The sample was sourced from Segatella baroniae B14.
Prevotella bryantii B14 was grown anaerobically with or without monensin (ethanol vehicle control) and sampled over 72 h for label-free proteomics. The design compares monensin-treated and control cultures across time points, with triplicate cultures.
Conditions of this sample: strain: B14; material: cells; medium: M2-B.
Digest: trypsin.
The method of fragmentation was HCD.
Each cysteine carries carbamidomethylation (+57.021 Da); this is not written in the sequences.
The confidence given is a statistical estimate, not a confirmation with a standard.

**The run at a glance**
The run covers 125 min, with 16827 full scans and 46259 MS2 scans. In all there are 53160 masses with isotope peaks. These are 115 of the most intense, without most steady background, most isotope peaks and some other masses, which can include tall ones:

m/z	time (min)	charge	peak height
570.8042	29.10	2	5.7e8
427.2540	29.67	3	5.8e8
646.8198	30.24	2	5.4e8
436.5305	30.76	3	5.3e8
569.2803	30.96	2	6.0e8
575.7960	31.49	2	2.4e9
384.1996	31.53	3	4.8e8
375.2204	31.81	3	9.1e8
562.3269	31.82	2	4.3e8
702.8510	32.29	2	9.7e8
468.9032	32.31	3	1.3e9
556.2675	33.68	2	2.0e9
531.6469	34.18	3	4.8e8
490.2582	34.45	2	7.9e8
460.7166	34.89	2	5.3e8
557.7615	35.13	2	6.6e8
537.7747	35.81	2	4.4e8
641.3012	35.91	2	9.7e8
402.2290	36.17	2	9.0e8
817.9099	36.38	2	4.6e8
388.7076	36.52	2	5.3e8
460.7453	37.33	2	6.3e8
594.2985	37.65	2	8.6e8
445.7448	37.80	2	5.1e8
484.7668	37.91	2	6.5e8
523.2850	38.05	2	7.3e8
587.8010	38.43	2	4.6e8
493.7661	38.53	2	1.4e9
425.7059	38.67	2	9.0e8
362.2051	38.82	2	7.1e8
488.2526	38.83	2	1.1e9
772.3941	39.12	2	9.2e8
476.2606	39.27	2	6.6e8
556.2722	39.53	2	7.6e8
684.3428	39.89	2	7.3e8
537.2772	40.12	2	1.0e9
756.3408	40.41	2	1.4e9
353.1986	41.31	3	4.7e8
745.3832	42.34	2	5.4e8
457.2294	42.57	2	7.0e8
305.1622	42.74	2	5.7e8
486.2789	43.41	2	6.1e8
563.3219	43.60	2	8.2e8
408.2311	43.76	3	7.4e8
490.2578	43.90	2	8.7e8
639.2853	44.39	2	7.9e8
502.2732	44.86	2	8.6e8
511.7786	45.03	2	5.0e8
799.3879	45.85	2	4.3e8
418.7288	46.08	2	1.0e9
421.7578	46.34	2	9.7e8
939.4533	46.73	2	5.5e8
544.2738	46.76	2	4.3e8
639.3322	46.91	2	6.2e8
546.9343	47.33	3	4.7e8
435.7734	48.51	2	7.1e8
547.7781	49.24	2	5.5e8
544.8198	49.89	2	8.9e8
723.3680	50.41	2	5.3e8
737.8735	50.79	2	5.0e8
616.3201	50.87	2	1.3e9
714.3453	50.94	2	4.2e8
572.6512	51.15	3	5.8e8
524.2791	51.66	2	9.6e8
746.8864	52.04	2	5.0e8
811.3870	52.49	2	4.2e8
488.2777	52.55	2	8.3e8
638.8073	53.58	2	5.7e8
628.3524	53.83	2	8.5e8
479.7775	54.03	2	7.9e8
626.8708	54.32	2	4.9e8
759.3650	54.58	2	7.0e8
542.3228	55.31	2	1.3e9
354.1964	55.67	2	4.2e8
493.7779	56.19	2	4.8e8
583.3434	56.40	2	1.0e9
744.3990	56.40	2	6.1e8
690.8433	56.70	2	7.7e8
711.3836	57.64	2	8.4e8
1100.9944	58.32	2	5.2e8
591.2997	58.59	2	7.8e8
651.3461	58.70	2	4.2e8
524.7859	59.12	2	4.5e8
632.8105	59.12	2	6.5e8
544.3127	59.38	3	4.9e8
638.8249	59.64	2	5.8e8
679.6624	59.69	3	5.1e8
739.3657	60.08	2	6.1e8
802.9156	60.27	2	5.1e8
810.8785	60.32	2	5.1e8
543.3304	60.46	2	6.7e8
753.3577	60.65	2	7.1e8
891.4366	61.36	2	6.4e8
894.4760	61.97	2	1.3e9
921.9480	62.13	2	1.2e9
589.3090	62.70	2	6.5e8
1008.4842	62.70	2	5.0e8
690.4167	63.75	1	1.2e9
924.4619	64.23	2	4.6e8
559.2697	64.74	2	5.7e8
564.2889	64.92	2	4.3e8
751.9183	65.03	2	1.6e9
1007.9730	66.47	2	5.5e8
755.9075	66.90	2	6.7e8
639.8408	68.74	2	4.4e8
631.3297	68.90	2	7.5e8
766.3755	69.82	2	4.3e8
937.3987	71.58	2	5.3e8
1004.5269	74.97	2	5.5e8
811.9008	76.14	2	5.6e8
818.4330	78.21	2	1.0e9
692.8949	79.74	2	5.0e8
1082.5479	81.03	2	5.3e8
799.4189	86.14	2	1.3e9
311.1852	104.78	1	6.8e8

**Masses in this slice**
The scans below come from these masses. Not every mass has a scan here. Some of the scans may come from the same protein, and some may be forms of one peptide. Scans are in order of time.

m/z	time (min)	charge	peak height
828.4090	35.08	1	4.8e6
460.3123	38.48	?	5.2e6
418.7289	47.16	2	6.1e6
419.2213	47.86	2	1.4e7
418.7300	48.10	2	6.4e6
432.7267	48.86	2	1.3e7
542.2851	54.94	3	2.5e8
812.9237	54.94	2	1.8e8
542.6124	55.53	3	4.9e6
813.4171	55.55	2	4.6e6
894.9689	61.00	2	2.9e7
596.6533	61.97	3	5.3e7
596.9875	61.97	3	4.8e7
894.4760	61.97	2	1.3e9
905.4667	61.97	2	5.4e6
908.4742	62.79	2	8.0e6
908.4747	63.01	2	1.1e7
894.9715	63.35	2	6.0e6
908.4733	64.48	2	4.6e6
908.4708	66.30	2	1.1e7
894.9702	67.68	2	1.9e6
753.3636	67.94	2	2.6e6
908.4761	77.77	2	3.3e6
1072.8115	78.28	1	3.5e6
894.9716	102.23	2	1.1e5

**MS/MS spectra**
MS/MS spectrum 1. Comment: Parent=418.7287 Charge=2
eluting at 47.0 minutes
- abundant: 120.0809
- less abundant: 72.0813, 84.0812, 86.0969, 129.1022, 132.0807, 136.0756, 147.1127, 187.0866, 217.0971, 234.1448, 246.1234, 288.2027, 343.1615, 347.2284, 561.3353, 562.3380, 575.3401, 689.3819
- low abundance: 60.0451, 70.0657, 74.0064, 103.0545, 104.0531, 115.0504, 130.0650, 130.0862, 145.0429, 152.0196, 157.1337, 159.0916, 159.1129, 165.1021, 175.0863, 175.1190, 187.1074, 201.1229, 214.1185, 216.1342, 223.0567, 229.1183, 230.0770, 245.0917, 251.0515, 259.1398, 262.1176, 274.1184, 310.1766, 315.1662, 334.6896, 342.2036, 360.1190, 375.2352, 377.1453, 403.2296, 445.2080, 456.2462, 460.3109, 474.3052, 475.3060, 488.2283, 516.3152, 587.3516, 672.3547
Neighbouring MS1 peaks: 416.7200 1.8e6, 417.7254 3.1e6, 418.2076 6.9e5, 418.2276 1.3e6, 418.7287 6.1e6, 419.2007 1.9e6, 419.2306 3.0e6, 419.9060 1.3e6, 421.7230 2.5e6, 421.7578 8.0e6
Interpreted peaks: 60.05 imm(S); 84.08 imm(K-NH3); 86.10 imm(L/I); 120.08 imm(F); 129.10 y1-H2O; 130.09 y1-NH3; 147.11 y1; 201.12 int. IS; 216.13 y2-H2O; 229.12 int. DL; 230.08 int. ND; 234.14 y2; 245.09 b2-NH3; 262.12 b2; 342.20 int. DLI; 343.16 int. NDL; 347.23 y3; 360.12 b3-NH3; 377.15 b3; 456.25 int. NDLI; 460.31 y4; 575.34 y5; 672.35 y6-NH3; 689.38 y6
Candidate peptides: {"FNDLISK": "uncertain, 50%", "FNDIISK": "uncertain, 50%"}
I/L variants: identical fragment masses.
Protein: Putative lipoprotein (PBR_1964, D8DWD4, Segatella baroniae)

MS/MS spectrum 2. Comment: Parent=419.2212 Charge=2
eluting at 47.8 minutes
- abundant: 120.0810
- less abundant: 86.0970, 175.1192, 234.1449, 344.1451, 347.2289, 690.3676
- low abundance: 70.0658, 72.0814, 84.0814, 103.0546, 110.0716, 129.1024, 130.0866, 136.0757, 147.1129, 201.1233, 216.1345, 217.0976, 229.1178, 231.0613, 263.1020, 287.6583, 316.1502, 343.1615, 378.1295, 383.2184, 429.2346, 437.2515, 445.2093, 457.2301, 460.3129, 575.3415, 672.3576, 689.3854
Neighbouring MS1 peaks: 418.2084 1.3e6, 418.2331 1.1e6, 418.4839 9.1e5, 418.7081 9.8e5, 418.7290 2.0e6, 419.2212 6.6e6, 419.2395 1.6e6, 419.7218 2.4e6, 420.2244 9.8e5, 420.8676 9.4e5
Interpreted peaks: 84.08 imm(K-NH3); 86.10 imm(L/I); 120.08 imm(F); 129.10 y1-H2O; 130.09 y1-NH3; 147.11 y1; 201.12 int. IS; 216.13 y2-H2O; 229.12 int. DL; 231.06 int. N(deam)D; 234.14 y2; 263.10 b2; 344.15 int. N(deam)DL; 347.23 y3; 378.13 b3; 429.23 int. DLIS; 457.23 int. N(deam)DLI; 460.31 y4; 575.34 y5; 672.36 y6-H2O; 690.37 y6
Candidate peptides: {"FN(deam)DLISK": "uncertain, 50%", "FN(deam)DIISK": "uncertain, 50%"}
I/L variants: identical fragment masses.
Protein: Putative lipoprotein (PBR_1964, D8DWD4, Segatella baroniae)

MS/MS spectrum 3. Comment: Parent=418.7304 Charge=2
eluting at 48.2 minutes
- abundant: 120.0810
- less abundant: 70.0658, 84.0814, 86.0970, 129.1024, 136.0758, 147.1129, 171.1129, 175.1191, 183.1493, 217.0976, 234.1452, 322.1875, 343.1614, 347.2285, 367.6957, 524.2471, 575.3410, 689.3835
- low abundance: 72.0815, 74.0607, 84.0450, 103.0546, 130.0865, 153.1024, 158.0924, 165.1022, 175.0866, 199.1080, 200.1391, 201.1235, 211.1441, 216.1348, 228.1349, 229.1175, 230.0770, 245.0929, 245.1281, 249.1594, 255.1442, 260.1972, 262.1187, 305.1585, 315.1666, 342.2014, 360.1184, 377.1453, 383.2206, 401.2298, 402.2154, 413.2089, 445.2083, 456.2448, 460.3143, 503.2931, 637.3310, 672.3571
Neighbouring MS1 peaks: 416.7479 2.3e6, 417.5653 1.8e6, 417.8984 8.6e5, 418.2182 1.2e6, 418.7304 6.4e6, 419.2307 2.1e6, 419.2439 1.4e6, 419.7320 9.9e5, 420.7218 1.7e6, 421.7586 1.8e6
Interpreted peaks: 84.08 imm(K-NH3); 86.10 imm(L/I); 120.08 imm(F); 129.10 y1-H2O; 130.09 y1-NH3; 147.11 y1; 201.12 int. IS; 216.13 y2-H2O; 229.12 int. DL; 230.08 int. ND; 234.15 y2; 245.09 b2-NH3; 262.12 b2; 342.20 int. DLI; 343.16 int. NDL; 347.23 y3; 360.12 b3-NH3; 377.15 b3; 456.24 int. NDLI; 460.31 y4; 575.34 y5; 672.36 y6-NH3; 689.38 y6
Candidate peptides: {"FNDLISK": "uncertain, 50%", "FNDIISK": "uncertain, 50%"}
I/L variants: identical fragment masses.
Protein: Putative lipoprotein (PBR_1964, D8DWD4, Segatella baroniae)

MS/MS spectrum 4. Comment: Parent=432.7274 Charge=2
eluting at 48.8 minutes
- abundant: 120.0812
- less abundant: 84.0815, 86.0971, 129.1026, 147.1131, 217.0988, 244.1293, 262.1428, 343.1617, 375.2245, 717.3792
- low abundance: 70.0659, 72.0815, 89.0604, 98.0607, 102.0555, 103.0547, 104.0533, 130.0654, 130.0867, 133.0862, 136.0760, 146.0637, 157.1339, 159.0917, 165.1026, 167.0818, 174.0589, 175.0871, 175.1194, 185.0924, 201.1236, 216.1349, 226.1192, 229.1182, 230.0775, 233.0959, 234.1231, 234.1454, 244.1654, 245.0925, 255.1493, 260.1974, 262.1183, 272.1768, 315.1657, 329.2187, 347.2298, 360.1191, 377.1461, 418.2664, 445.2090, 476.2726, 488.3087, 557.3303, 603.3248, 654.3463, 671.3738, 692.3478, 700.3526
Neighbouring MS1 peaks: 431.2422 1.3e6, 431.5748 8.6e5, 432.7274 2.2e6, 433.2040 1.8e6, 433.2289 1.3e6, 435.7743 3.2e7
Interpreted peaks: 84.08 imm(K-NH3); 86.10 imm(L/I); 120.08 imm(F); 129.10 y1-H2O; 130.09 y1-NH3; 147.11 y1; 201.12 int. DL-CO; 229.12 int. DL; 230.08 int. ND; 234.12 a2; 244.13 y2-H2O; 245.09 b2-NH3; 262.12 b2; 262.14 y2; 343.16 int. NDL; 360.12 b3-NH3; 375.22 y3; 377.15 b3; 488.31 y4; 700.35 y6-NH3; 717.38 y6
Candidate peptides: {"FNDLIS(fo)K": "uncertain, 45%", "FNDIIS(fo)K": "uncertain, 45%"}
I/L variants: identical fragment masses.
Protein: Putative lipoprotein (PBR_1964, D8DWD4, Segatella baroniae)

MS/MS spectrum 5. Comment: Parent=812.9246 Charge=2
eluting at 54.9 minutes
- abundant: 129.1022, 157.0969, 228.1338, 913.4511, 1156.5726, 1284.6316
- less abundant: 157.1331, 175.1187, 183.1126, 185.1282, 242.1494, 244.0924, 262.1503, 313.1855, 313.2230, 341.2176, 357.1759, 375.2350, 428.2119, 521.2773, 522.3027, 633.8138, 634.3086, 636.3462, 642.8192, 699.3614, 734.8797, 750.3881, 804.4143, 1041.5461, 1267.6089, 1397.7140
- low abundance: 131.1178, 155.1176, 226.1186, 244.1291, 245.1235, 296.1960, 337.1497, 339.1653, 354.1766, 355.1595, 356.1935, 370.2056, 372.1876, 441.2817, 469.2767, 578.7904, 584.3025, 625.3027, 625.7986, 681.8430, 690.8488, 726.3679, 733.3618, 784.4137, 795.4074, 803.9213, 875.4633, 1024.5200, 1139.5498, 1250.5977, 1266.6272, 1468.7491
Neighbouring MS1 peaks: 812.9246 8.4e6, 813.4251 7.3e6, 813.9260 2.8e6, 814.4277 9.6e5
Interpreted peaks: 129.10 a2; 157.10 b2; 157.13 int. AL-CO; 175.12 y1; 185.13 int. AL; 228.13 b3; 242.15 int. LQ; 244.09 int. QD; 244.13 int. DK; 245.12 y2-NH3; 262.15 y2; 313.19 int. ALQ; 313.22 a4; 341.22 b4; 357.18 int. LQD; 372.19 int. QDK; 375.24 y3; 428.21 int. ALQD; 441.28 a5; 469.28 b5; 521.28 y8++; 522.30 y4; 578.79 y9++; 584.30 b6; 633.81 y10-H2O++; 634.31 y10-NH3++; 636.35 y5; 642.82 y10++; 690.85 y11-NH3++; 699.36 y11++; 726.37 y12-NH3++; 733.36 y6-NH3; 734.88 y12++; 750.39 y6; 784.41 y13++; 803.92 precursor-H2O++; 804.41 precursor-NH3++; 875.46 b8; 913.45 y7; 1024.52 y8-NH3; 1041.55 y8; 1139.55 y9-NH3; 1156.57 y9; 1266.63 y10-H2O; 1267.61 y10-NH3; 1284.63 y10; 1397.71 y11; 1468.75 y12
Candidate peptides: {"GVALQDKYNNFISR": "secure, 99%"}
Protein: Putative lipoprotein (PBR_1964, D8DWD4, Segatella baroniae)

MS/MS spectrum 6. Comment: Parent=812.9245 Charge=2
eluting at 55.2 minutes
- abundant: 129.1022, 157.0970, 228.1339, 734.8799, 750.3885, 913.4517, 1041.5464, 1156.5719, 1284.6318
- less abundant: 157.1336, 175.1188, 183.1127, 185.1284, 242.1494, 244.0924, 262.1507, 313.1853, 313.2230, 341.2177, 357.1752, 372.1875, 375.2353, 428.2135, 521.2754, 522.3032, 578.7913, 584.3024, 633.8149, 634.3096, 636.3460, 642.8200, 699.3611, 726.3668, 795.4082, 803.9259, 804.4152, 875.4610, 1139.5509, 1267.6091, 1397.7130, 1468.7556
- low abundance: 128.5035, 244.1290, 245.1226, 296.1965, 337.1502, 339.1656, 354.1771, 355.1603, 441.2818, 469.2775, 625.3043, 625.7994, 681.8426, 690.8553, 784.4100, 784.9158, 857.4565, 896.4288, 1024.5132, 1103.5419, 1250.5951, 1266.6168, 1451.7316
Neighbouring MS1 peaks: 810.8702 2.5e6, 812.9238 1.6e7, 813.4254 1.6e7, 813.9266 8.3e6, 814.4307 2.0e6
Same precursor as scan 5 and at about the same time. Shared peaks include that scan's y9++, y10, y10++, y11, y11++, y12, y12++ and y13++.
Interpreted peaks: 129.10 a2; 157.10 b2; 157.13 int. AL-CO; 175.12 y1; 185.13 int. AL; 228.13 b3; 242.15 int. LQ; 244.09 int. QD; 244.13 int. DK; 245.12 y2-NH3; 262.15 y2; 313.19 int. ALQ; 313.22 a4; 341.22 b4; 357.18 int. LQD; 372.19 int. QDK; 375.24 y3; 428.21 int. ALQD; 441.28 a5; 469.28 b5; 521.28 y8++; 522.30 y4; 578.79 y9++; 584.30 b6; 633.81 y10-H2O++; 634.31 y10-NH3++; 636.35 y5; 642.82 y10++; 699.36 y11++; 726.37 y12-NH3++; 734.88 y12++; 750.39 y6; 784.41 y13++; 784.92 y13++ 13C; 803.93 precursor-H2O++; 804.42 precursor-NH3++; 857.46 b8-H2O; 875.46 b8; 896.43 y7-NH3; 913.45 y7; 1024.51 y8-NH3; 1041.55 y8; 1103.54 b10; 1139.55 y9-NH3; 1156.57 y9; 1266.62 y10-H2O; 1267.61 y10-NH3; 1284.63 y10; 1397.71 y11; 1451.73 y12-NH3; 1468.76 y12
Candidate peptides: {"GVALQDKYNNFISR": "secure, 99%"}
Protein: Putative lipoprotein (PBR_1964, D8DWD4, Segatella baroniae)

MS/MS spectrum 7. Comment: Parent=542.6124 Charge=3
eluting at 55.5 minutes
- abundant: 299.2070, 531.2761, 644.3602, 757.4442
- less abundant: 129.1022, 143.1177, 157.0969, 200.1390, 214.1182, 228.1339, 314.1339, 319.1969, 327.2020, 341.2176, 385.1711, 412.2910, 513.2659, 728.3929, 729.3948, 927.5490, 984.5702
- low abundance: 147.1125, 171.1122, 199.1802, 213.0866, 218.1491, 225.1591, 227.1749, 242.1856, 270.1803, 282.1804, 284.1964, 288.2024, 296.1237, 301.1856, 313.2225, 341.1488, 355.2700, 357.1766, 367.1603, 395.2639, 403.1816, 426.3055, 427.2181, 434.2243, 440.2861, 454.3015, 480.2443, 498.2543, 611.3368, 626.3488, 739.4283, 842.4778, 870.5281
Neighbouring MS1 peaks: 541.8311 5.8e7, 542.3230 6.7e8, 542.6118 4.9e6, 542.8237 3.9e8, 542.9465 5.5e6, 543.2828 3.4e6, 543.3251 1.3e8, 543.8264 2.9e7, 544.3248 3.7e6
Interpreted peaks: -
Candidate peptides: not identified

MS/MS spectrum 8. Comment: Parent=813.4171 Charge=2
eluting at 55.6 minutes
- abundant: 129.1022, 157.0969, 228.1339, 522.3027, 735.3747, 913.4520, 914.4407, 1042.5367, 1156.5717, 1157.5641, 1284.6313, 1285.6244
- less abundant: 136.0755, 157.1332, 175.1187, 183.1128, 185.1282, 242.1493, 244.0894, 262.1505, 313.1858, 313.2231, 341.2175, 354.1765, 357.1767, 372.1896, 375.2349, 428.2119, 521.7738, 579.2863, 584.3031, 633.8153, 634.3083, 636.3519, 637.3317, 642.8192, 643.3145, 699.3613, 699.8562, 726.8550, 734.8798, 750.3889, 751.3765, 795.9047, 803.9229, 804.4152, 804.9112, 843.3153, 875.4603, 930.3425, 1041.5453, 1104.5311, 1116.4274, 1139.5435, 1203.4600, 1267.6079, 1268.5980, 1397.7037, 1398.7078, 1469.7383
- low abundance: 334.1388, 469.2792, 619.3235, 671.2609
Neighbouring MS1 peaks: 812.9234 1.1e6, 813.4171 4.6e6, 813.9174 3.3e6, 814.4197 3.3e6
Compared with scan 5, the neutral mass is about 0.98 Da heavier. The peaks in common include that scan's b4, b5, b6, b8, y1, y2, y3 and y4. Shifted by that mass, divided by the ion's charge: that scan's y5 to 637.33, y6 to 751.38, y7 to 914.44, y8 to 1042.54, y8++ to 521.77.
Interpreted peaks: 129.10 a2; 136.08 imm(Y); 157.10 b2; 157.13 int. AL-CO; 175.12 y1; 185.13 int. AL; 228.13 b3; 242.15 int. LQ; 262.15 y2; 313.19 int. ALQ; 313.22 a4; 341.22 b4; 357.18 int. LQD; 372.19 int. QDK; 375.23 y3; 428.21 int. ALQD; 469.28 b5; 521.77 y8++; 522.30 y4; 579.29 y9++; 584.30 b6; 619.32 y5-H2O; 634.31 y10-H2O++; 637.33 y5; 643.31 y10++; 699.86 y11++; 726.86 y12-NH3++; 735.37 y12++; 751.38 y6; 804.42 precursor-H2O++; 804.91 precursor-NH3++; 875.46 b8; 914.44 y7; 1042.54 y8; 1104.53 b10; 1139.54 y9-H2O; 1157.56 y9; 1267.61 y10-H2O; 1268.60 y10-NH3; 1285.62 y10; 1398.71 y11; 1469.74 y12
Candidate peptides: {"GVALQDKYNN(deam)FISR": "probable, 95%", "GVALQDKYN(deam)NFISR": "outside chance, 5%"}
Positional isomers that this scan does not fully resolve.
Protein: Putative lipoprotein (PBR_1964, D8DWD4, Segatella baroniae)

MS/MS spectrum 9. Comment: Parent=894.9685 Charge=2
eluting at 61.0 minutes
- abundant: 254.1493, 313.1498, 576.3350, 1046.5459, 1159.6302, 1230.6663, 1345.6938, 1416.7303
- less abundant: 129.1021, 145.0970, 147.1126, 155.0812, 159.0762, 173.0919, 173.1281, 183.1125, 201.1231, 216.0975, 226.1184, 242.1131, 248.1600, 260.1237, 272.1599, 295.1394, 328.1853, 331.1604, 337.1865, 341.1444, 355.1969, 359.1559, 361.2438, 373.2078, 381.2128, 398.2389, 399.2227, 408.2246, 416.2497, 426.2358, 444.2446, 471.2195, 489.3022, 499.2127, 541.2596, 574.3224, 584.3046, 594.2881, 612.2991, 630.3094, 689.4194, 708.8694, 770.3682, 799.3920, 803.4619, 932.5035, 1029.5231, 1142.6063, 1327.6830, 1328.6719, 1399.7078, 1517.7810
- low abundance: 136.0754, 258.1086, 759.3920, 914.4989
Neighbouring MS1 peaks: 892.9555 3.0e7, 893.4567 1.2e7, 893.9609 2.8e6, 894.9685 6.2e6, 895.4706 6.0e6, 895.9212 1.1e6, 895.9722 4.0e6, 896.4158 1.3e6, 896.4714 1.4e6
Interpreted peaks: 129.10 y1-H2O; 145.10 int. AT-CO; 147.11 y1; 155.08 int. AT-H2O; 159.08 int. SA; 173.09 int. AT; 173.13 a2; 183.11 b2-H2O; 201.12 b2; 216.10 int. SQ; 242.11 int. SAT-H2O; 248.16 y2; 254.15 b3-H2O; 258.11 int. AN(deam)A; 260.12 int. SAT; 272.16 b3; 331.16 int. SATA; 355.20 b4-H2O; 359.16 int. ATAN(deam); 361.24 y3; 373.21 b4; 416.25 a5; 426.24 b5-H2O; 444.24 b5; 471.22 int. LNEN; 489.30 y4; 541.26 b6-H2O; 576.34 y5; 612.30 b7-H2O; 630.31 b7; 689.42 y6; 708.87 y13++; 759.39 y14++; 803.46 y7; 914.50 y8-H2O; 932.50 y8; 1029.52 y9-NH3; 1046.55 y9; 1142.61 y10-NH3; 1159.63 y10; 1230.67 y11; 1327.68 y12-H2O; 1328.67 y12-NH3; 1345.69 y12; 1399.71 y13-NH3; 1416.73 y13; 1517.78 y14
Candidate peptides: {"LSATAN(deam)ALNENLSQITK": "secure, 99%"}
Protein: Putative lipoprotein (PBR_1964, D8DWD4, Segatella baroniae)

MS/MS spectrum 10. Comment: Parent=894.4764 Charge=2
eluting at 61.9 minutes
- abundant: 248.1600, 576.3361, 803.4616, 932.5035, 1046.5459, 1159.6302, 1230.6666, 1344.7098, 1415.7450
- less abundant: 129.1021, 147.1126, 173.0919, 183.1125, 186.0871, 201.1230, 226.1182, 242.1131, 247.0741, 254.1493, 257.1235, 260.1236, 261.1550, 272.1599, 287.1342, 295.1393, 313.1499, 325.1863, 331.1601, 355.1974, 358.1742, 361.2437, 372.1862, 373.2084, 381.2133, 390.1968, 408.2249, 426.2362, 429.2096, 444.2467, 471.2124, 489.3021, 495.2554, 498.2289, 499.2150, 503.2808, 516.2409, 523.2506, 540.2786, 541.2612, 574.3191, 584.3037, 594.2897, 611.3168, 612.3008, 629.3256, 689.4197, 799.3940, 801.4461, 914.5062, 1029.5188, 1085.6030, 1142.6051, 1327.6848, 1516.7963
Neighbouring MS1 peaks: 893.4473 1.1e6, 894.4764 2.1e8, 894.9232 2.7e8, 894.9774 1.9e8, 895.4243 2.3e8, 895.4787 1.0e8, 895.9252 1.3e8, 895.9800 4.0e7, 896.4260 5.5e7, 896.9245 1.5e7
Relative to scan 9, the neutral mass is about 0.98 Da lighter. The peaks in common include that scan's y4, y5, y6, y7, y8, y9, y10 and y11. Shifted by that mass: that scan's b7 to 629.33, y12 to 1344.71, y13 to 1415.75, y14 to 1516.80.
Interpreted peaks: 129.10 y1-H2O; 147.11 y1; 173.09 int. AT; 183.11 b2-H2O; 186.09 int. AN; 201.12 b2; 242.11 int. SAT-H2O; 248.16 y2; 254.15 b3-H2O; 257.12 int. ANA; 260.12 int. SAT; 272.16 b3; 287.13 int. TAN; 331.16 int. SATA; 355.20 b4-H2O; 358.17 int. ATAN; 361.24 y3; 373.21 b4; 426.24 b5-H2O; 444.25 b5; 489.30 y4; 540.28 b6-H2O; 541.26 b6-NH3; 576.34 y5; 611.32 b7-H2O; 612.30 b7-NH3; 629.33 b7; 689.42 y6; 803.46 y7; 932.50 y8; 1029.52 y9-NH3; 1046.55 y9; 1142.61 y10-NH3; 1159.63 y10; 1230.67 y11; 1327.68 y12-NH3; 1344.71 y12; 1415.75 y13; 1516.80 y14
Candidate peptides: {"LSATANALNENLSQITK": "secure, 99%"}
Protein: Putative lipoprotein (PBR_1964, D8DWD4, Segatella baroniae)
Likely co-fragmented peptide: MDLDNDGNLNIAIENK (2+), giving 247.07 b2; 261.16 y2; 390.20 y3; 503.28 y4; 574.32 y5; 801.45 y7

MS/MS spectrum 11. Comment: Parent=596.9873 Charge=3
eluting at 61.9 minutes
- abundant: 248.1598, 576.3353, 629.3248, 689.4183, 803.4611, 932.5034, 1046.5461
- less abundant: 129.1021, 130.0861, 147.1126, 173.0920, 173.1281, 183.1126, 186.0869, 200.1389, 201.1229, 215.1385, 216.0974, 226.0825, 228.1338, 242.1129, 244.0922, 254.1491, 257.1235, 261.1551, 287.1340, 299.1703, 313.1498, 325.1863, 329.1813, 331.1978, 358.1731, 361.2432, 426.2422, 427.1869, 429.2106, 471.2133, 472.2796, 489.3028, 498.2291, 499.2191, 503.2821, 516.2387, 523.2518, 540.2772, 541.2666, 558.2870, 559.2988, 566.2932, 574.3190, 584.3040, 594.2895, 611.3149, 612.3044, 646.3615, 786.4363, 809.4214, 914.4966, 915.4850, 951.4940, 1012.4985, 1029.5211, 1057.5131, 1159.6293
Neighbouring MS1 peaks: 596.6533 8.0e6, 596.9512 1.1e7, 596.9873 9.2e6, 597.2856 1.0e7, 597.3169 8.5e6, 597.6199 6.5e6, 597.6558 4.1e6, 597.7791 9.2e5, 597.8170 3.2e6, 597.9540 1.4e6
Interpreted peaks: 129.10 y1-H2O; 130.09 y1-NH3; 147.11 y1; 173.09 int. AT; 173.13 a2; 183.11 b2-H2O; 186.09 int. AN; 200.14 int. LN-CO; 201.12 b2; 215.14 int. IT; 216.10 int. SQ; 226.08 int. NE-H2O; 228.13 int. LN; 244.09 int. NE; 248.16 y2; 254.15 b3-H2O; 257.12 int. ANA; 287.13 int. TAN; 299.17 int. NAL; 329.18 int. LSQ; 358.17 int. ATAN; 361.24 y3; 472.28 y4-NH3; 489.30 y4; 540.28 b6-H2O; 541.27 b6-NH3; 558.29 b6; 576.34 y5; 611.31 b7-H2O; 629.32 b7; 689.42 y6; 786.44 y7-NH3; 803.46 y7; 914.50 y8-H2O; 915.49 y8-NH3; 932.50 y8; 1029.52 y9-NH3; 1046.55 y9; 1159.63 y10
Candidate peptides: {"LSATANALNENLSQITK selected as M+1": "secure, 99%"}
Protein: Putative lipoprotein (PBR_1964, D8DWD4, Segatella baroniae)

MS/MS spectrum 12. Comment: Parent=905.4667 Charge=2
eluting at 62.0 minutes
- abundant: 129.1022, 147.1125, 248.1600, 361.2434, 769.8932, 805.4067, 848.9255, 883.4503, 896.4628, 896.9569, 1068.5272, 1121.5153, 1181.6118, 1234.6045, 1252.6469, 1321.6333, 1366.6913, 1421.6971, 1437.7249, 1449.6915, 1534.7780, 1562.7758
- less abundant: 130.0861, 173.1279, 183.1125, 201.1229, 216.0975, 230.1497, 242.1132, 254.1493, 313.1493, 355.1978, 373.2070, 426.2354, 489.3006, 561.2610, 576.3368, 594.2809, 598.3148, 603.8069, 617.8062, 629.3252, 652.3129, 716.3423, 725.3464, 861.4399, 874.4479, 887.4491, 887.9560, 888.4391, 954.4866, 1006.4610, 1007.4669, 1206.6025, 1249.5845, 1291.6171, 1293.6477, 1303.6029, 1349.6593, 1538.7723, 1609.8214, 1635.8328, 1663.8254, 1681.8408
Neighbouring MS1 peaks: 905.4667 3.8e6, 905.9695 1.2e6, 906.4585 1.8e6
Against scan 10, the neutral mass is about 21.98 Da heavier. The peaks in common include that scan's b2, b4, b7, y1, y2, y3, y4 and y5. Moved by the same mass: scan 10's y8 to 954.49, y9 to 1068.53, y10 to 1181.61, y11 to 1252.65, y12 to 1366.69.
Interpreted peaks: 129.10 y1-H2O; 130.09 y1-NH3; 147.11 y1; 173.13 a2; 183.11 b2-H2O; 201.12 b2; 216.10 int. SQ; 230.15 y2-H2O; 248.16 y2; 254.15 b3-H2O; 355.20 b4-H2O; 361.24 y3; 373.21 b4; 426.24 b5-H2O; 489.30 y4; 576.34 y5; 629.33 b7; 769.89 y14++; 805.41 y15++; 848.93 y16++; 896.46 precursor-H2O++; 896.96 precursor-NH3++; 954.49 y8; 1007.47 b10; 1068.53 y9; 1121.52 b11; 1181.61 y10; 1206.60 a12; 1234.60 b12; 1252.65 y11; 1321.63 b13; 1349.66 y12-NH3; 1366.69 y12; 1421.70 a14; 1437.72 y13; 1449.69 b14; 1534.78 a15; 1538.77 y14; 1562.78 b15; 1609.82 y15; 1635.83 a16; 1663.83 b16
Candidate peptides: {"LSATANALNENLSQITK, carrying a sodium ion in place of a proton (+21.982 Da) at an undetermined site": "probable, 90%"}
Protein: Putative lipoprotein (PBR_1964, D8DWD4, Segatella baroniae)

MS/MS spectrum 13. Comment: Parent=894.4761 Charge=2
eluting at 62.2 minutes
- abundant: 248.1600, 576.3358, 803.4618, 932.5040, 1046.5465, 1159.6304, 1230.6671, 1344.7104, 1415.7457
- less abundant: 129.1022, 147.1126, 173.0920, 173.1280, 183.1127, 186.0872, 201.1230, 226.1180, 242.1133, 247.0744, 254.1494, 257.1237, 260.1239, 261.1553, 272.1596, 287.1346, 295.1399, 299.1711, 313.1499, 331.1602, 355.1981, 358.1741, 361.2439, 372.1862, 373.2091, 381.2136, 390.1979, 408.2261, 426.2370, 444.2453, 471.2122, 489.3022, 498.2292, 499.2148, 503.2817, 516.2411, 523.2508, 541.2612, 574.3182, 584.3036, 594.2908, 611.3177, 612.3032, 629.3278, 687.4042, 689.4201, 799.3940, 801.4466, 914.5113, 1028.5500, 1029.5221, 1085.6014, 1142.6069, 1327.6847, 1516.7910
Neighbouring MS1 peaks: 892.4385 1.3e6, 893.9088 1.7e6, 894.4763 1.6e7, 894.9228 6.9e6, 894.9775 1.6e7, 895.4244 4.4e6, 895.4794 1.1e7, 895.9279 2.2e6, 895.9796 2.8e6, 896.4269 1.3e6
The same precursor as scan 10 and at about the same time. Shared peaks include scan 10's y7, y8, y9, y10, y11, y12, y13 and y14.
Interpreted peaks: 129.10 y1-H2O; 147.11 y1; 173.09 int. AT; 173.13 a2; 183.11 b2-H2O; 186.09 int. AN; 201.12 b2; 242.11 int. SAT-H2O; 248.16 y2; 254.15 b3-H2O; 257.12 int. ANA; 260.12 int. SAT; 272.16 b3; 287.13 int. TAN; 299.17 int. NAL; 331.16 int. SATA; 355.20 b4-H2O; 358.17 int. ATAN; 361.24 y3; 373.21 b4; 426.24 b5-H2O; 444.25 b5; 489.30 y4; 541.26 b6-NH3; 576.34 y5; 611.32 b7-H2O; 612.30 b7-NH3; 629.33 b7; 689.42 y6; 803.46 y7; 932.50 y8; 1029.52 y9-NH3; 1046.55 y9; 1142.61 y10-NH3; 1159.63 y10; 1230.67 y11; 1327.68 y12-NH3; 1344.71 y12; 1415.75 y13; 1516.79 y14
Candidate peptides: {"LSATANALNENLSQITK": "secure, 99%"}
Protein: Putative lipoprotein (PBR_1964, D8DWD4, Segatella baroniae)
Likely co-fragmented peptide: MDLDNDGNLNIAIENK (2+), giving 247.07 b2; 261.16 y2; 390.20 y3; 503.28 y4; 574.32 y5; 687.40 y6; 801.45 y7

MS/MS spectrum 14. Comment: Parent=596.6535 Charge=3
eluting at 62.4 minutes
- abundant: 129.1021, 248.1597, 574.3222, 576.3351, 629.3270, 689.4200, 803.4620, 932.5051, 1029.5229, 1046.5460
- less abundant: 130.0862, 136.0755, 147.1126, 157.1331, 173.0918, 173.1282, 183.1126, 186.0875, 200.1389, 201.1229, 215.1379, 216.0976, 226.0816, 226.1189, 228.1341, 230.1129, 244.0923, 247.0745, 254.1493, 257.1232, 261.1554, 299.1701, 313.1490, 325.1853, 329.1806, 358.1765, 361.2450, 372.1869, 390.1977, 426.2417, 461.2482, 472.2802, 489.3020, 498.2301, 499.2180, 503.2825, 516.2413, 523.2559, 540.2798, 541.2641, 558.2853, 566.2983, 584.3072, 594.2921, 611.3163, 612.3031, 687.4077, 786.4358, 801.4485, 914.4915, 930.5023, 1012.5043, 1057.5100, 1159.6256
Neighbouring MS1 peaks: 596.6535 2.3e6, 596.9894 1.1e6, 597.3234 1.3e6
Same neutral mass as scan 10, at another charge and at about the same time. Shared peaks include that scan's y3, y4, y5, y6, y7, y8, y9 and y10.
Interpreted peaks: 129.10 y1-H2O; 130.09 y1-NH3; 147.11 y1; 173.09 int. AT; 173.13 a2; 183.11 b2-H2O; 186.09 int. AN; 200.14 int. LN-CO; 201.12 b2; 215.14 int. IT; 216.10 int. SQ; 226.08 int. NE-H2O; 228.13 int. LN; 244.09 int. NE; 248.16 y2; 254.15 b3-H2O; 257.12 int. ANA; 299.17 int. NAL; 329.18 int. LSQ; 361.25 y3; 472.28 y4-NH3; 489.30 y4; 540.28 b6-H2O; 541.26 b6-NH3; 558.29 b6; 576.34 y5; 611.32 b7-H2O; 612.30 b7-NH3; 629.33 b7; 689.42 y6; 786.44 y7-NH3; 803.46 y7; 914.49 y8-H2O; 932.51 y8; 1029.52 y9-NH3; 1046.55 y9; 1159.63 y10
Candidate peptides: {"LSATANALNENLSQITK": "secure, 99%"}
Protein: Putative lipoprotein (PBR_1964, D8DWD4, Segatella baroniae)
Likely co-fragmented peptide: MDLDNDGNLNIAIENK (3+), giving 247.07 b2; 261.16 y2; 390.20 y3; 503.28 y4; 574.32 y5; 687.41 y6; 801.45 y7

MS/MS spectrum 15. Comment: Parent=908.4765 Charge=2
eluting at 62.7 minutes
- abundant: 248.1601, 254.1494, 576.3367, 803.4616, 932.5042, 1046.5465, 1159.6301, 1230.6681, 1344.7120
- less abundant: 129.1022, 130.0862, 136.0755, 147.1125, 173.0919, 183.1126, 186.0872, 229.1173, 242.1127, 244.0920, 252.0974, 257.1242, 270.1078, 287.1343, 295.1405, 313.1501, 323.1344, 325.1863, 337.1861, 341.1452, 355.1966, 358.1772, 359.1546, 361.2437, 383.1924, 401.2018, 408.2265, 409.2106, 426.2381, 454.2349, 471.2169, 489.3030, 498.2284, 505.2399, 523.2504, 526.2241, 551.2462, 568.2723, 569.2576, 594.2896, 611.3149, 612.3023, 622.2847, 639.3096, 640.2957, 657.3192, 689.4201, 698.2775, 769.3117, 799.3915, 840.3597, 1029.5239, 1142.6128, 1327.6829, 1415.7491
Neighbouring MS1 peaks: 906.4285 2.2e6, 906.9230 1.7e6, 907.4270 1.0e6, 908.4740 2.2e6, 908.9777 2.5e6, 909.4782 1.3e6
Compared with scan 14, this peptide measures about 28.00 Da heavier. Shared peaks include that scan's y3, y4, y5, y6, y7, y8, y9 and y10. Moved by the same mass: that scan's b7 to 657.32.
Interpreted peaks: 129.10 y1-H2O; 130.09 y1-NH3; 147.11 y1; 183.11 b2-H2O; 186.09 int. AN; 244.09 int. NE; 248.16 y2; 254.15 b3-H2O; 257.12 int. ANA; 359.15 int. SAT(fo)A; 361.24 y3; 383.19 b4-H2O; 401.20 b4; 471.22 int. LNEN; 489.30 y4; 568.27 b6-H2O; 569.26 b6-NH3; 576.34 y5; 639.31 b7-H2O; 640.30 b7-NH3; 657.32 b7; 689.42 y6; 803.46 y7; 932.50 y8; 1029.52 y9-NH3; 1046.55 y9; 1142.61 y10-NH3; 1159.63 y10; 1230.67 y11; 1327.68 y12-NH3; 1344.71 y12; 1415.75 y13
Candidate peptides: {"LSAT(fo)ANALNENLSQITK": "favoured, 80%", "LS(fo)ATANALNENLSQITK": "outside chance, 10%"}
Positional isomers that this scan does not fully resolve.
Protein: Putative lipoprotein (PBR_1964, D8DWD4, Segatella baroniae)

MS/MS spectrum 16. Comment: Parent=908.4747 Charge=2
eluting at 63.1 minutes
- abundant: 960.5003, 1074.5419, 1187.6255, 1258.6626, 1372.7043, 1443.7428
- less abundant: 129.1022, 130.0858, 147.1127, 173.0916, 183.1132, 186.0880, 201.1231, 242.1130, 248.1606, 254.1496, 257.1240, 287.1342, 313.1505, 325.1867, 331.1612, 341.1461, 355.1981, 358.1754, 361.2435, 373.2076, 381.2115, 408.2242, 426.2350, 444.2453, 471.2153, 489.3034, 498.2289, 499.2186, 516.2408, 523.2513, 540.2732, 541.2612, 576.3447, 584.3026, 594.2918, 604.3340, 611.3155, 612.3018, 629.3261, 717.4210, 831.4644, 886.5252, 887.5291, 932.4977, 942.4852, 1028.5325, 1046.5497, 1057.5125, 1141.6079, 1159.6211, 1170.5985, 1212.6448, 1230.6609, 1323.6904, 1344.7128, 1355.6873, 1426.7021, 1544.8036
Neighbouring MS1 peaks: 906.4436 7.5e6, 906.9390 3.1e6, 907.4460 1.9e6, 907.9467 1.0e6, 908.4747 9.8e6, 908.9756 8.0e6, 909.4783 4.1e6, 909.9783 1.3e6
Against scan 14, this peptide measures about 28.00 Da heavier. The peaks in common include scan 14's b2, b7, y1, y2, y3 and y4. Moved by the same mass: that scan's y5 to 604.33, y6 to 717.42, y7 to 831.46, y8 to 960.50, y9 to 1074.54.
Interpreted peaks: 129.10 y1-H2O; 130.09 y1-NH3; 147.11 y1; 173.09 int. AT; 183.11 b2-H2O; 186.09 int. AN; 201.12 b2; 248.16 y2; 254.15 b3-H2O; 257.12 int. ANA; 287.13 int. TAN; 331.16 int. SATA; 355.20 b4-H2O; 361.24 y3; 373.21 b4; 426.24 b5-H2O; 444.25 b5; 489.30 y4; 540.27 b6-H2O; 541.26 b6-NH3; 604.33 y5; 611.32 b7-H2O; 612.30 b7-NH3; 629.33 b7; 717.42 y6; 831.46 y7; 942.49 y8-H2O; 960.50 y8; 1057.51 y9-NH3; 1074.54 y9; 1170.60 y10-NH3; 1187.63 y10; 1258.66 y11; 1355.69 y12-NH3; 1372.70 y12; 1443.74 y13; 1544.80 y14
Candidate peptides: {"LSATANALNENLS(fo)QITK": "probable, 90%"}
Protein: Putative lipoprotein (PBR_1964, D8DWD4, Segatella baroniae)

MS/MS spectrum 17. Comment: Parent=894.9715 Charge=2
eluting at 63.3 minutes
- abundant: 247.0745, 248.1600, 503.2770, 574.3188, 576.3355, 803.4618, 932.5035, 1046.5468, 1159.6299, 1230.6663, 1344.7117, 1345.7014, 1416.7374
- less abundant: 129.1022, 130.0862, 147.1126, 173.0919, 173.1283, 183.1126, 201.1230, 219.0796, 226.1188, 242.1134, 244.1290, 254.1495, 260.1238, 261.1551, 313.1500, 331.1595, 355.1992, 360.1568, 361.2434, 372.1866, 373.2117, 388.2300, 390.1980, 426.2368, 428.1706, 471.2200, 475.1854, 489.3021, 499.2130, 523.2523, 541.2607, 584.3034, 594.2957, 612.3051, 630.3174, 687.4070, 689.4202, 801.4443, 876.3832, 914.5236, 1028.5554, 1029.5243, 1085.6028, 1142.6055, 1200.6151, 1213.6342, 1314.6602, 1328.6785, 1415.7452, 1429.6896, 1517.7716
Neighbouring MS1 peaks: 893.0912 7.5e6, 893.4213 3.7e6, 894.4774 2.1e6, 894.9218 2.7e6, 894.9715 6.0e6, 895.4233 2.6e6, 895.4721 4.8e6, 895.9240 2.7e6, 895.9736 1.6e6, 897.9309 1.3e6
The same precursor as scan 9, but 2 min later. The peaks in common include that scan's y7, y8, y9, y10, y11, y12, y13 and y14.
Interpreted peaks: 129.10 y1-H2O; 130.09 y1-NH3; 147.11 y1; 173.09 int. AT; 173.13 a2; 183.11 b2-H2O; 201.12 b2; 226.12 int. ATA-H2O; 242.11 int. SAT-H2O; 244.13 int. ATA; 248.16 y2; 254.15 b3-H2O; 260.12 int. SAT; 331.16 int. SATA; 355.20 b4-H2O; 361.24 y3; 373.21 b4; 426.24 b5-H2O; 471.22 int. LNEN; 489.30 y4; 541.26 b6-H2O; 576.34 y5; 689.42 y6; 803.46 y7; 932.50 y8; 1029.52 y9-NH3; 1046.55 y9; 1142.61 y10-NH3; 1159.63 y10; 1213.63 y11-NH3; 1230.67 y11; 1328.68 y12-NH3; 1345.70 y12; 1416.74 y13; 1517.77 y14
Candidate peptides: {"LSATAN(deam)ALNENLSQITK": "secure, 98%"}
Protein: Putative lipoprotein (PBR_1964, D8DWD4, Segatella baroniae)

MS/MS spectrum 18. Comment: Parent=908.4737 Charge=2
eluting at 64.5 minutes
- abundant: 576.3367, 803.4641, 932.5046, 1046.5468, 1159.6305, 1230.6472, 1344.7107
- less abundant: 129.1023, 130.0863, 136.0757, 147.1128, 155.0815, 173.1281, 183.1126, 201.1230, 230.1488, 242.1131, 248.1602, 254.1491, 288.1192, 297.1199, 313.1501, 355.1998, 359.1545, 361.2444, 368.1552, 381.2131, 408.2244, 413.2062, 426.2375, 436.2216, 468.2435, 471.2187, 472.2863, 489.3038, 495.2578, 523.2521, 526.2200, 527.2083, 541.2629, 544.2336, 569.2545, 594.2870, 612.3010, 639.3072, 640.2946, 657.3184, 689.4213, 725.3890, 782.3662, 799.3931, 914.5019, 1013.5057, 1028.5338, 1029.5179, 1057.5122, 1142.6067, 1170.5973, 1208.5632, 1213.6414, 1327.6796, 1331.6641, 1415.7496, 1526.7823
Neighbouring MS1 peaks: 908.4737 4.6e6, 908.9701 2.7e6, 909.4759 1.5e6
The same precursor as scan 16. A modification may sit on another residue here, which would move the fragments between the two sites. Shared peaks include that scan's b2, y1, y2, y3 and y4.
Interpreted peaks: 129.10 y1-H2O; 130.09 y1-NH3; 147.11 y1; 173.13 a2; 183.11 b2-H2O; 201.12 b2; 230.15 y2-H2O; 248.16 y2; 254.15 b3-H2O; 288.12 int. SAT(fo); 359.15 int. SAT(fo)A; 361.24 y3; 471.22 int. LNEN; 489.30 y4; 569.25 b6-NH3; 576.34 y5; 639.31 b7-H2O; 640.29 b7-NH3; 657.32 b7; 689.42 y6; 803.46 y7; 914.50 y8-H2O; 932.50 y8; 1028.53 y9-H2O; 1029.52 y9-NH3; 1046.55 y9; 1142.61 y10-NH3; 1159.63 y10; 1213.64 y11-NH3; 1327.68 y12-NH3; 1344.71 y12; 1415.75 y13; 1526.78 y14-H2O
Candidate peptides: {"LSAT(fo)ANALNENLSQITK": "probable, 90%"}
Protein: Putative lipoprotein (PBR_1964, D8DWD4, Segatella baroniae)

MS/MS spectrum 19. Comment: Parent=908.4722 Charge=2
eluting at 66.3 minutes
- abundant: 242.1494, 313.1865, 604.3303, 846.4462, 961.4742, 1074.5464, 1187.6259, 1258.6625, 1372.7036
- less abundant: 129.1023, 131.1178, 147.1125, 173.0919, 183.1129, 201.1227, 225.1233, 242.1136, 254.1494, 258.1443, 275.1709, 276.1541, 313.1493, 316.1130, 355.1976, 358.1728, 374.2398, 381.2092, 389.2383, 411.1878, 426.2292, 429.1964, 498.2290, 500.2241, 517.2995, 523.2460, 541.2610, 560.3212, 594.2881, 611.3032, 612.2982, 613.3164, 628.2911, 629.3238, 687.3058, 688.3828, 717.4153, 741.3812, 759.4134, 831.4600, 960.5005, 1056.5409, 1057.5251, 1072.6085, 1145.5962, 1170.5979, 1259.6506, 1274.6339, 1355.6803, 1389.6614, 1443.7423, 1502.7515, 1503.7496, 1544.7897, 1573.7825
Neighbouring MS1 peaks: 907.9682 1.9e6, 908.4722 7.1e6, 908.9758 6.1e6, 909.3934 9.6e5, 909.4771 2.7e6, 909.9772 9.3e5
Same precursor as scan 16, but 3 min later. A modification may sit on another residue here, which would move the fragments between the two sites. Shared peaks include that scan's y7, y8, y9, y10, y11, y12, y13 and y14.
Interpreted peaks: 129.10 y1-H2O; 147.11 y1; 173.09 int. AT; 183.11 b2-H2O; 201.12 b2; 242.15 int. QI; 254.15 b3-H2O; 258.14 y2-H2O; 276.15 y2; 355.20 b4-H2O; 358.17 int. ATAN; 389.24 y3; 426.23 b5-H2O; 517.30 y4; 541.26 b6-NH3; 604.33 y5; 612.30 b7-NH3; 629.32 b7; 717.42 y6; 831.46 y7; 960.50 y8; 1056.54 y9-H2O; 1057.53 y9-NH3; 1074.55 y9; 1170.60 y10-NH3; 1187.63 y10; 1258.66 y11; 1355.68 y12-NH3; 1372.70 y12; 1443.74 y13; 1544.79 y14
Candidate peptides: {"LSATANALNENLSQIT(fo)K": "probable, 90%"}
Protein: Putative lipoprotein (PBR_1964, D8DWD4, Segatella baroniae)

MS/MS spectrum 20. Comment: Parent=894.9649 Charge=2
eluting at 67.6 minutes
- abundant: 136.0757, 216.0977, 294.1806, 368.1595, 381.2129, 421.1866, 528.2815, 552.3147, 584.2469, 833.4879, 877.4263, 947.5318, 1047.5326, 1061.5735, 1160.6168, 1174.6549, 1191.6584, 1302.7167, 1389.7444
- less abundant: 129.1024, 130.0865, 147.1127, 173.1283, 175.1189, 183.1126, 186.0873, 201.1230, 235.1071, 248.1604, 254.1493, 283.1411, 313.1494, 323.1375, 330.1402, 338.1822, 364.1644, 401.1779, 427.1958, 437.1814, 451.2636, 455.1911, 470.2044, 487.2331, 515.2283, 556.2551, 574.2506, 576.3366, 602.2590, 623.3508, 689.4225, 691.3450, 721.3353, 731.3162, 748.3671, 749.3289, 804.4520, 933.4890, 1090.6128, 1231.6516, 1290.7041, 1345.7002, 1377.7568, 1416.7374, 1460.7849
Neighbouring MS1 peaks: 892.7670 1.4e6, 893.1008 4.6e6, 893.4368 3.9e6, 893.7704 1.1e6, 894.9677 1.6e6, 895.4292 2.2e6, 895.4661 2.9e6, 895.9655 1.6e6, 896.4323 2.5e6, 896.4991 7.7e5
Same precursor as scan 9, but 7 min later. A modification may sit on another residue here, which would move the fragments between the two sites. Shared peaks include scan 9's b2, y1, y2, y5, y6, y12 and y13.
Interpreted peaks: 129.10 y1-H2O; 130.09 y1-NH3; 147.11 y1; 173.13 a2; 183.11 b2-H2O; 201.12 b2; 248.16 y2; 254.15 b3-H2O; 576.34 y5; 689.42 y6; 804.45 y7; 933.49 y8; 1047.53 y9; 1160.62 y10; 1231.65 y11; 1345.70 y12; 1416.74 y13
Candidate peptides: {"LSATANALNEN(deam)LSQITK": "secure, 99%"}
Protein: Putative lipoprotein (PBR_1964, D8DWD4, Segatella baroniae)

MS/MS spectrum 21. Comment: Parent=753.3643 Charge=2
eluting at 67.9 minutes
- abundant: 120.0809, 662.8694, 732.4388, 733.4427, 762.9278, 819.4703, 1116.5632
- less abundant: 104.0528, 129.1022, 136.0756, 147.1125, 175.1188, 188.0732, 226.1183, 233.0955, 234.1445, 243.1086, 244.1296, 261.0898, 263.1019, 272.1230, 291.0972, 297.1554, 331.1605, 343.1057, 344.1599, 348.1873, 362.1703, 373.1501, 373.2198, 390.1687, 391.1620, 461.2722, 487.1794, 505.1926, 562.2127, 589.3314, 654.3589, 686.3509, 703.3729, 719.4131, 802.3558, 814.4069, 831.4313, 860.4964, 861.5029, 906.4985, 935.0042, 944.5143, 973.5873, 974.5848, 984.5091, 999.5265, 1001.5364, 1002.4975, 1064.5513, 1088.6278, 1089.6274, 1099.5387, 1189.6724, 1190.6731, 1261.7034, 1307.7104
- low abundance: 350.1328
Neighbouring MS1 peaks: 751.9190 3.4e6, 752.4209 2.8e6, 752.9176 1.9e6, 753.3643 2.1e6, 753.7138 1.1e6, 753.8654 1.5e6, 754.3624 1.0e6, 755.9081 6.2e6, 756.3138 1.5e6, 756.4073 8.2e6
Interpreted peaks: 120.08 imm(F); 129.10 y1-H2O; 147.11 y1; 234.14 y2; 263.10 a2; 272.12 int. VDG; 291.10 b2; 331.16 y3-NH3; 348.19 y3; 362.17 a3; 390.17 b3; 461.27 y4; 487.18 b4-H2O; 505.19 b4; 562.21 b5; 589.33 y5; 686.35 y6-NH3; 703.37 y6; 814.41 y7-NH3; 831.43 y7; 944.51 y8; 984.51 y9-NH3; 1001.54 y9; 1099.54 y10-NH3; 1116.56 y10
Candidate peptides: {"(fo)-DFVDGLQNQINSK": "probable, 90%"}
Protein: Putative lipoprotein (PBR_1964, D8DWD4, Segatella baroniae)

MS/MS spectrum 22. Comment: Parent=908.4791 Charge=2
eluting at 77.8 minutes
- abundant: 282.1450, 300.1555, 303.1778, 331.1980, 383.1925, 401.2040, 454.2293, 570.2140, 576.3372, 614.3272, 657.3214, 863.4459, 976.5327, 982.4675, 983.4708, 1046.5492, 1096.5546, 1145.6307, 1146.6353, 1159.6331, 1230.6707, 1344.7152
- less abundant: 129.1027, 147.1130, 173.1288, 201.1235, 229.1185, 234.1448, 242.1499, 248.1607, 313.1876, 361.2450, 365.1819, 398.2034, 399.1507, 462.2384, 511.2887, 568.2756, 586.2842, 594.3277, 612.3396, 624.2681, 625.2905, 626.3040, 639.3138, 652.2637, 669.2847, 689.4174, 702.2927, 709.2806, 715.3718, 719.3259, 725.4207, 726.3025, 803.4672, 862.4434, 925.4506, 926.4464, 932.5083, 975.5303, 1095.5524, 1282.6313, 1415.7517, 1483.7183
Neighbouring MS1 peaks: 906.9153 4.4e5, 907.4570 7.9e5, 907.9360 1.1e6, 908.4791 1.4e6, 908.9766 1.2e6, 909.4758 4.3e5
Same precursor as scan 16, but 15 min later. A modification may sit on another residue here, which would move the fragments between the two sites. Shared peaks include that scan's y1, y2 and y3.
Interpreted peaks: 129.10 y1-H2O; 147.11 y1; 201.12 a2; 229.12 b2; 242.15 int. QI; 248.16 y2; 282.15 b3-H2O; 300.16 b3; 361.25 y3; 383.19 b4-H2O; 401.20 b4; 454.23 b5-H2O; 568.28 b6-H2O; 576.34 y5; 586.28 b6; 639.31 b7-H2O; 657.32 b7; 689.42 y6; 803.47 y7; 932.51 y8; 1046.55 y9; 1159.63 y10; 1230.67 y11; 1344.72 y12; 1415.75 y13
Candidate peptides: {"LS(fo)ATANALNENLSQITK": "uncertain, 55%", "(fo)-LSATANALNENLSQITK": "outside chance, 30%", "another sequence or form": "outside chance, 15%"}
Positional isomers that this scan does not fully resolve.
Protein: Putative lipoprotein (PBR_1964, D8DWD4, Segatella baroniae)

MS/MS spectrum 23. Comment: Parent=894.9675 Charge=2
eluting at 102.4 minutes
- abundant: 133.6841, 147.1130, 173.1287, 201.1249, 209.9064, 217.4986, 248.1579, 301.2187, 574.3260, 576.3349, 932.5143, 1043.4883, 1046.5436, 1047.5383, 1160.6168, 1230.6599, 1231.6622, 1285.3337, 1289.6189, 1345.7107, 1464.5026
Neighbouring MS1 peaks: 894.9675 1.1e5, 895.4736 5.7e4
Same precursor as scan 9, but 41 min later. A modification may sit on another residue here, which would move the fragments between the two sites. Recurring here: scan 9's b2, y1, y2, y5, y8 and y12.
Interpreted peaks: 147.11 y1; 173.13 a2; 201.12 b2; 248.16 y2; 576.33 y5; 932.51 y8; 1047.54 y9; 1160.62 y10; 1231.66 y11; 1345.71 y12
Candidate peptides: {"LSATANALN(deam)ENLSQITK": "probable, 95%"}
Protein: Putative lipoprotein (PBR_1964, D8DWD4, Segatella baroniae)

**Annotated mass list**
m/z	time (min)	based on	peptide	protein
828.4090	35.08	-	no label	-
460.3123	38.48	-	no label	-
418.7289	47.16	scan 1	FNDLISK (I or L uncertain)	Putative lipoprotein (D8DWD4)
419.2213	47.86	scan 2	FN(deam)DLISK (I or L uncertain)	Putative lipoprotein (D8DWD4)
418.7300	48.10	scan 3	FNDLISK (I or L uncertain)	Putative lipoprotein (D8DWD4)
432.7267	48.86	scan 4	FNDLIS(fo)K (I or L uncertain)	Putative lipoprotein (D8DWD4)
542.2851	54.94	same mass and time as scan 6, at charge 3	GVALQDKYNNFISR	Putative lipoprotein (D8DWD4)
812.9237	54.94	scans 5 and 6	GVALQDKYNNFISR	Putative lipoprotein (D8DWD4)
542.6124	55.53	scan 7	no label	-
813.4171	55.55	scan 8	GVALQDKYNN(deam)FISR (site uncertain)	Putative lipoprotein (D8DWD4)
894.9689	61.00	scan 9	LSATAN(deam)ALNENLSQITK	Putative lipoprotein (D8DWD4)
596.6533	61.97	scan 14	LSATANALNENLSQITK	Putative lipoprotein (D8DWD4)
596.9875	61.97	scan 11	LSATANALNENLSQITK selected as M+1	Putative lipoprotein (D8DWD4)
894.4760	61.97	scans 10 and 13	LSATANALNENLSQITK	Putative lipoprotein (D8DWD4)
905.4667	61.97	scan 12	LSATANALNENLSQITK with a sodium ion in place of a proton (+21.982 Da) (unlocalised)	Putative lipoprotein (D8DWD4)
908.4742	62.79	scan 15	LSAT(fo)ANALNENLSQITK (site uncertain)	Putative lipoprotein (D8DWD4)
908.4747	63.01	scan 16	LSATANALNENLS(fo)QITK	Putative lipoprotein (D8DWD4)
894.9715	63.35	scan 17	LSATAN(deam)ALNENLSQITK	Putative lipoprotein (D8DWD4)
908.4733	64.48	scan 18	LSAT(fo)ANALNENLSQITK	Putative lipoprotein (D8DWD4)
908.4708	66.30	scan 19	LSATANALNENLSQIT(fo)K	Putative lipoprotein (D8DWD4)
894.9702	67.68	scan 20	LSATANALNEN(deam)LSQITK	Putative lipoprotein (D8DWD4)
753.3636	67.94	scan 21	(fo)-DFVDGLQNQINSK	Putative lipoprotein (D8DWD4)
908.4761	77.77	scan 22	LS(fo)ATANALNENLSQITK (site uncertain)	Putative lipoprotein (D8DWD4)
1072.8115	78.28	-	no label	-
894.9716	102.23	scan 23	LSATANALN(deam)ENLSQITK	Putative lipoprotein (D8DWD4)

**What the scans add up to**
- Scans 1, 2, 3, 4, 5, 6, 8, 9, 10, 11, 12, 13, 14, 15, 16, 17, 18, 19, 20, 21, 22 and 23: 4 peptides of Putative lipoprotein (PBR_1964, D8DWD4, Segatella baroniae). These scans cover residues 452-502 of its 637 residues.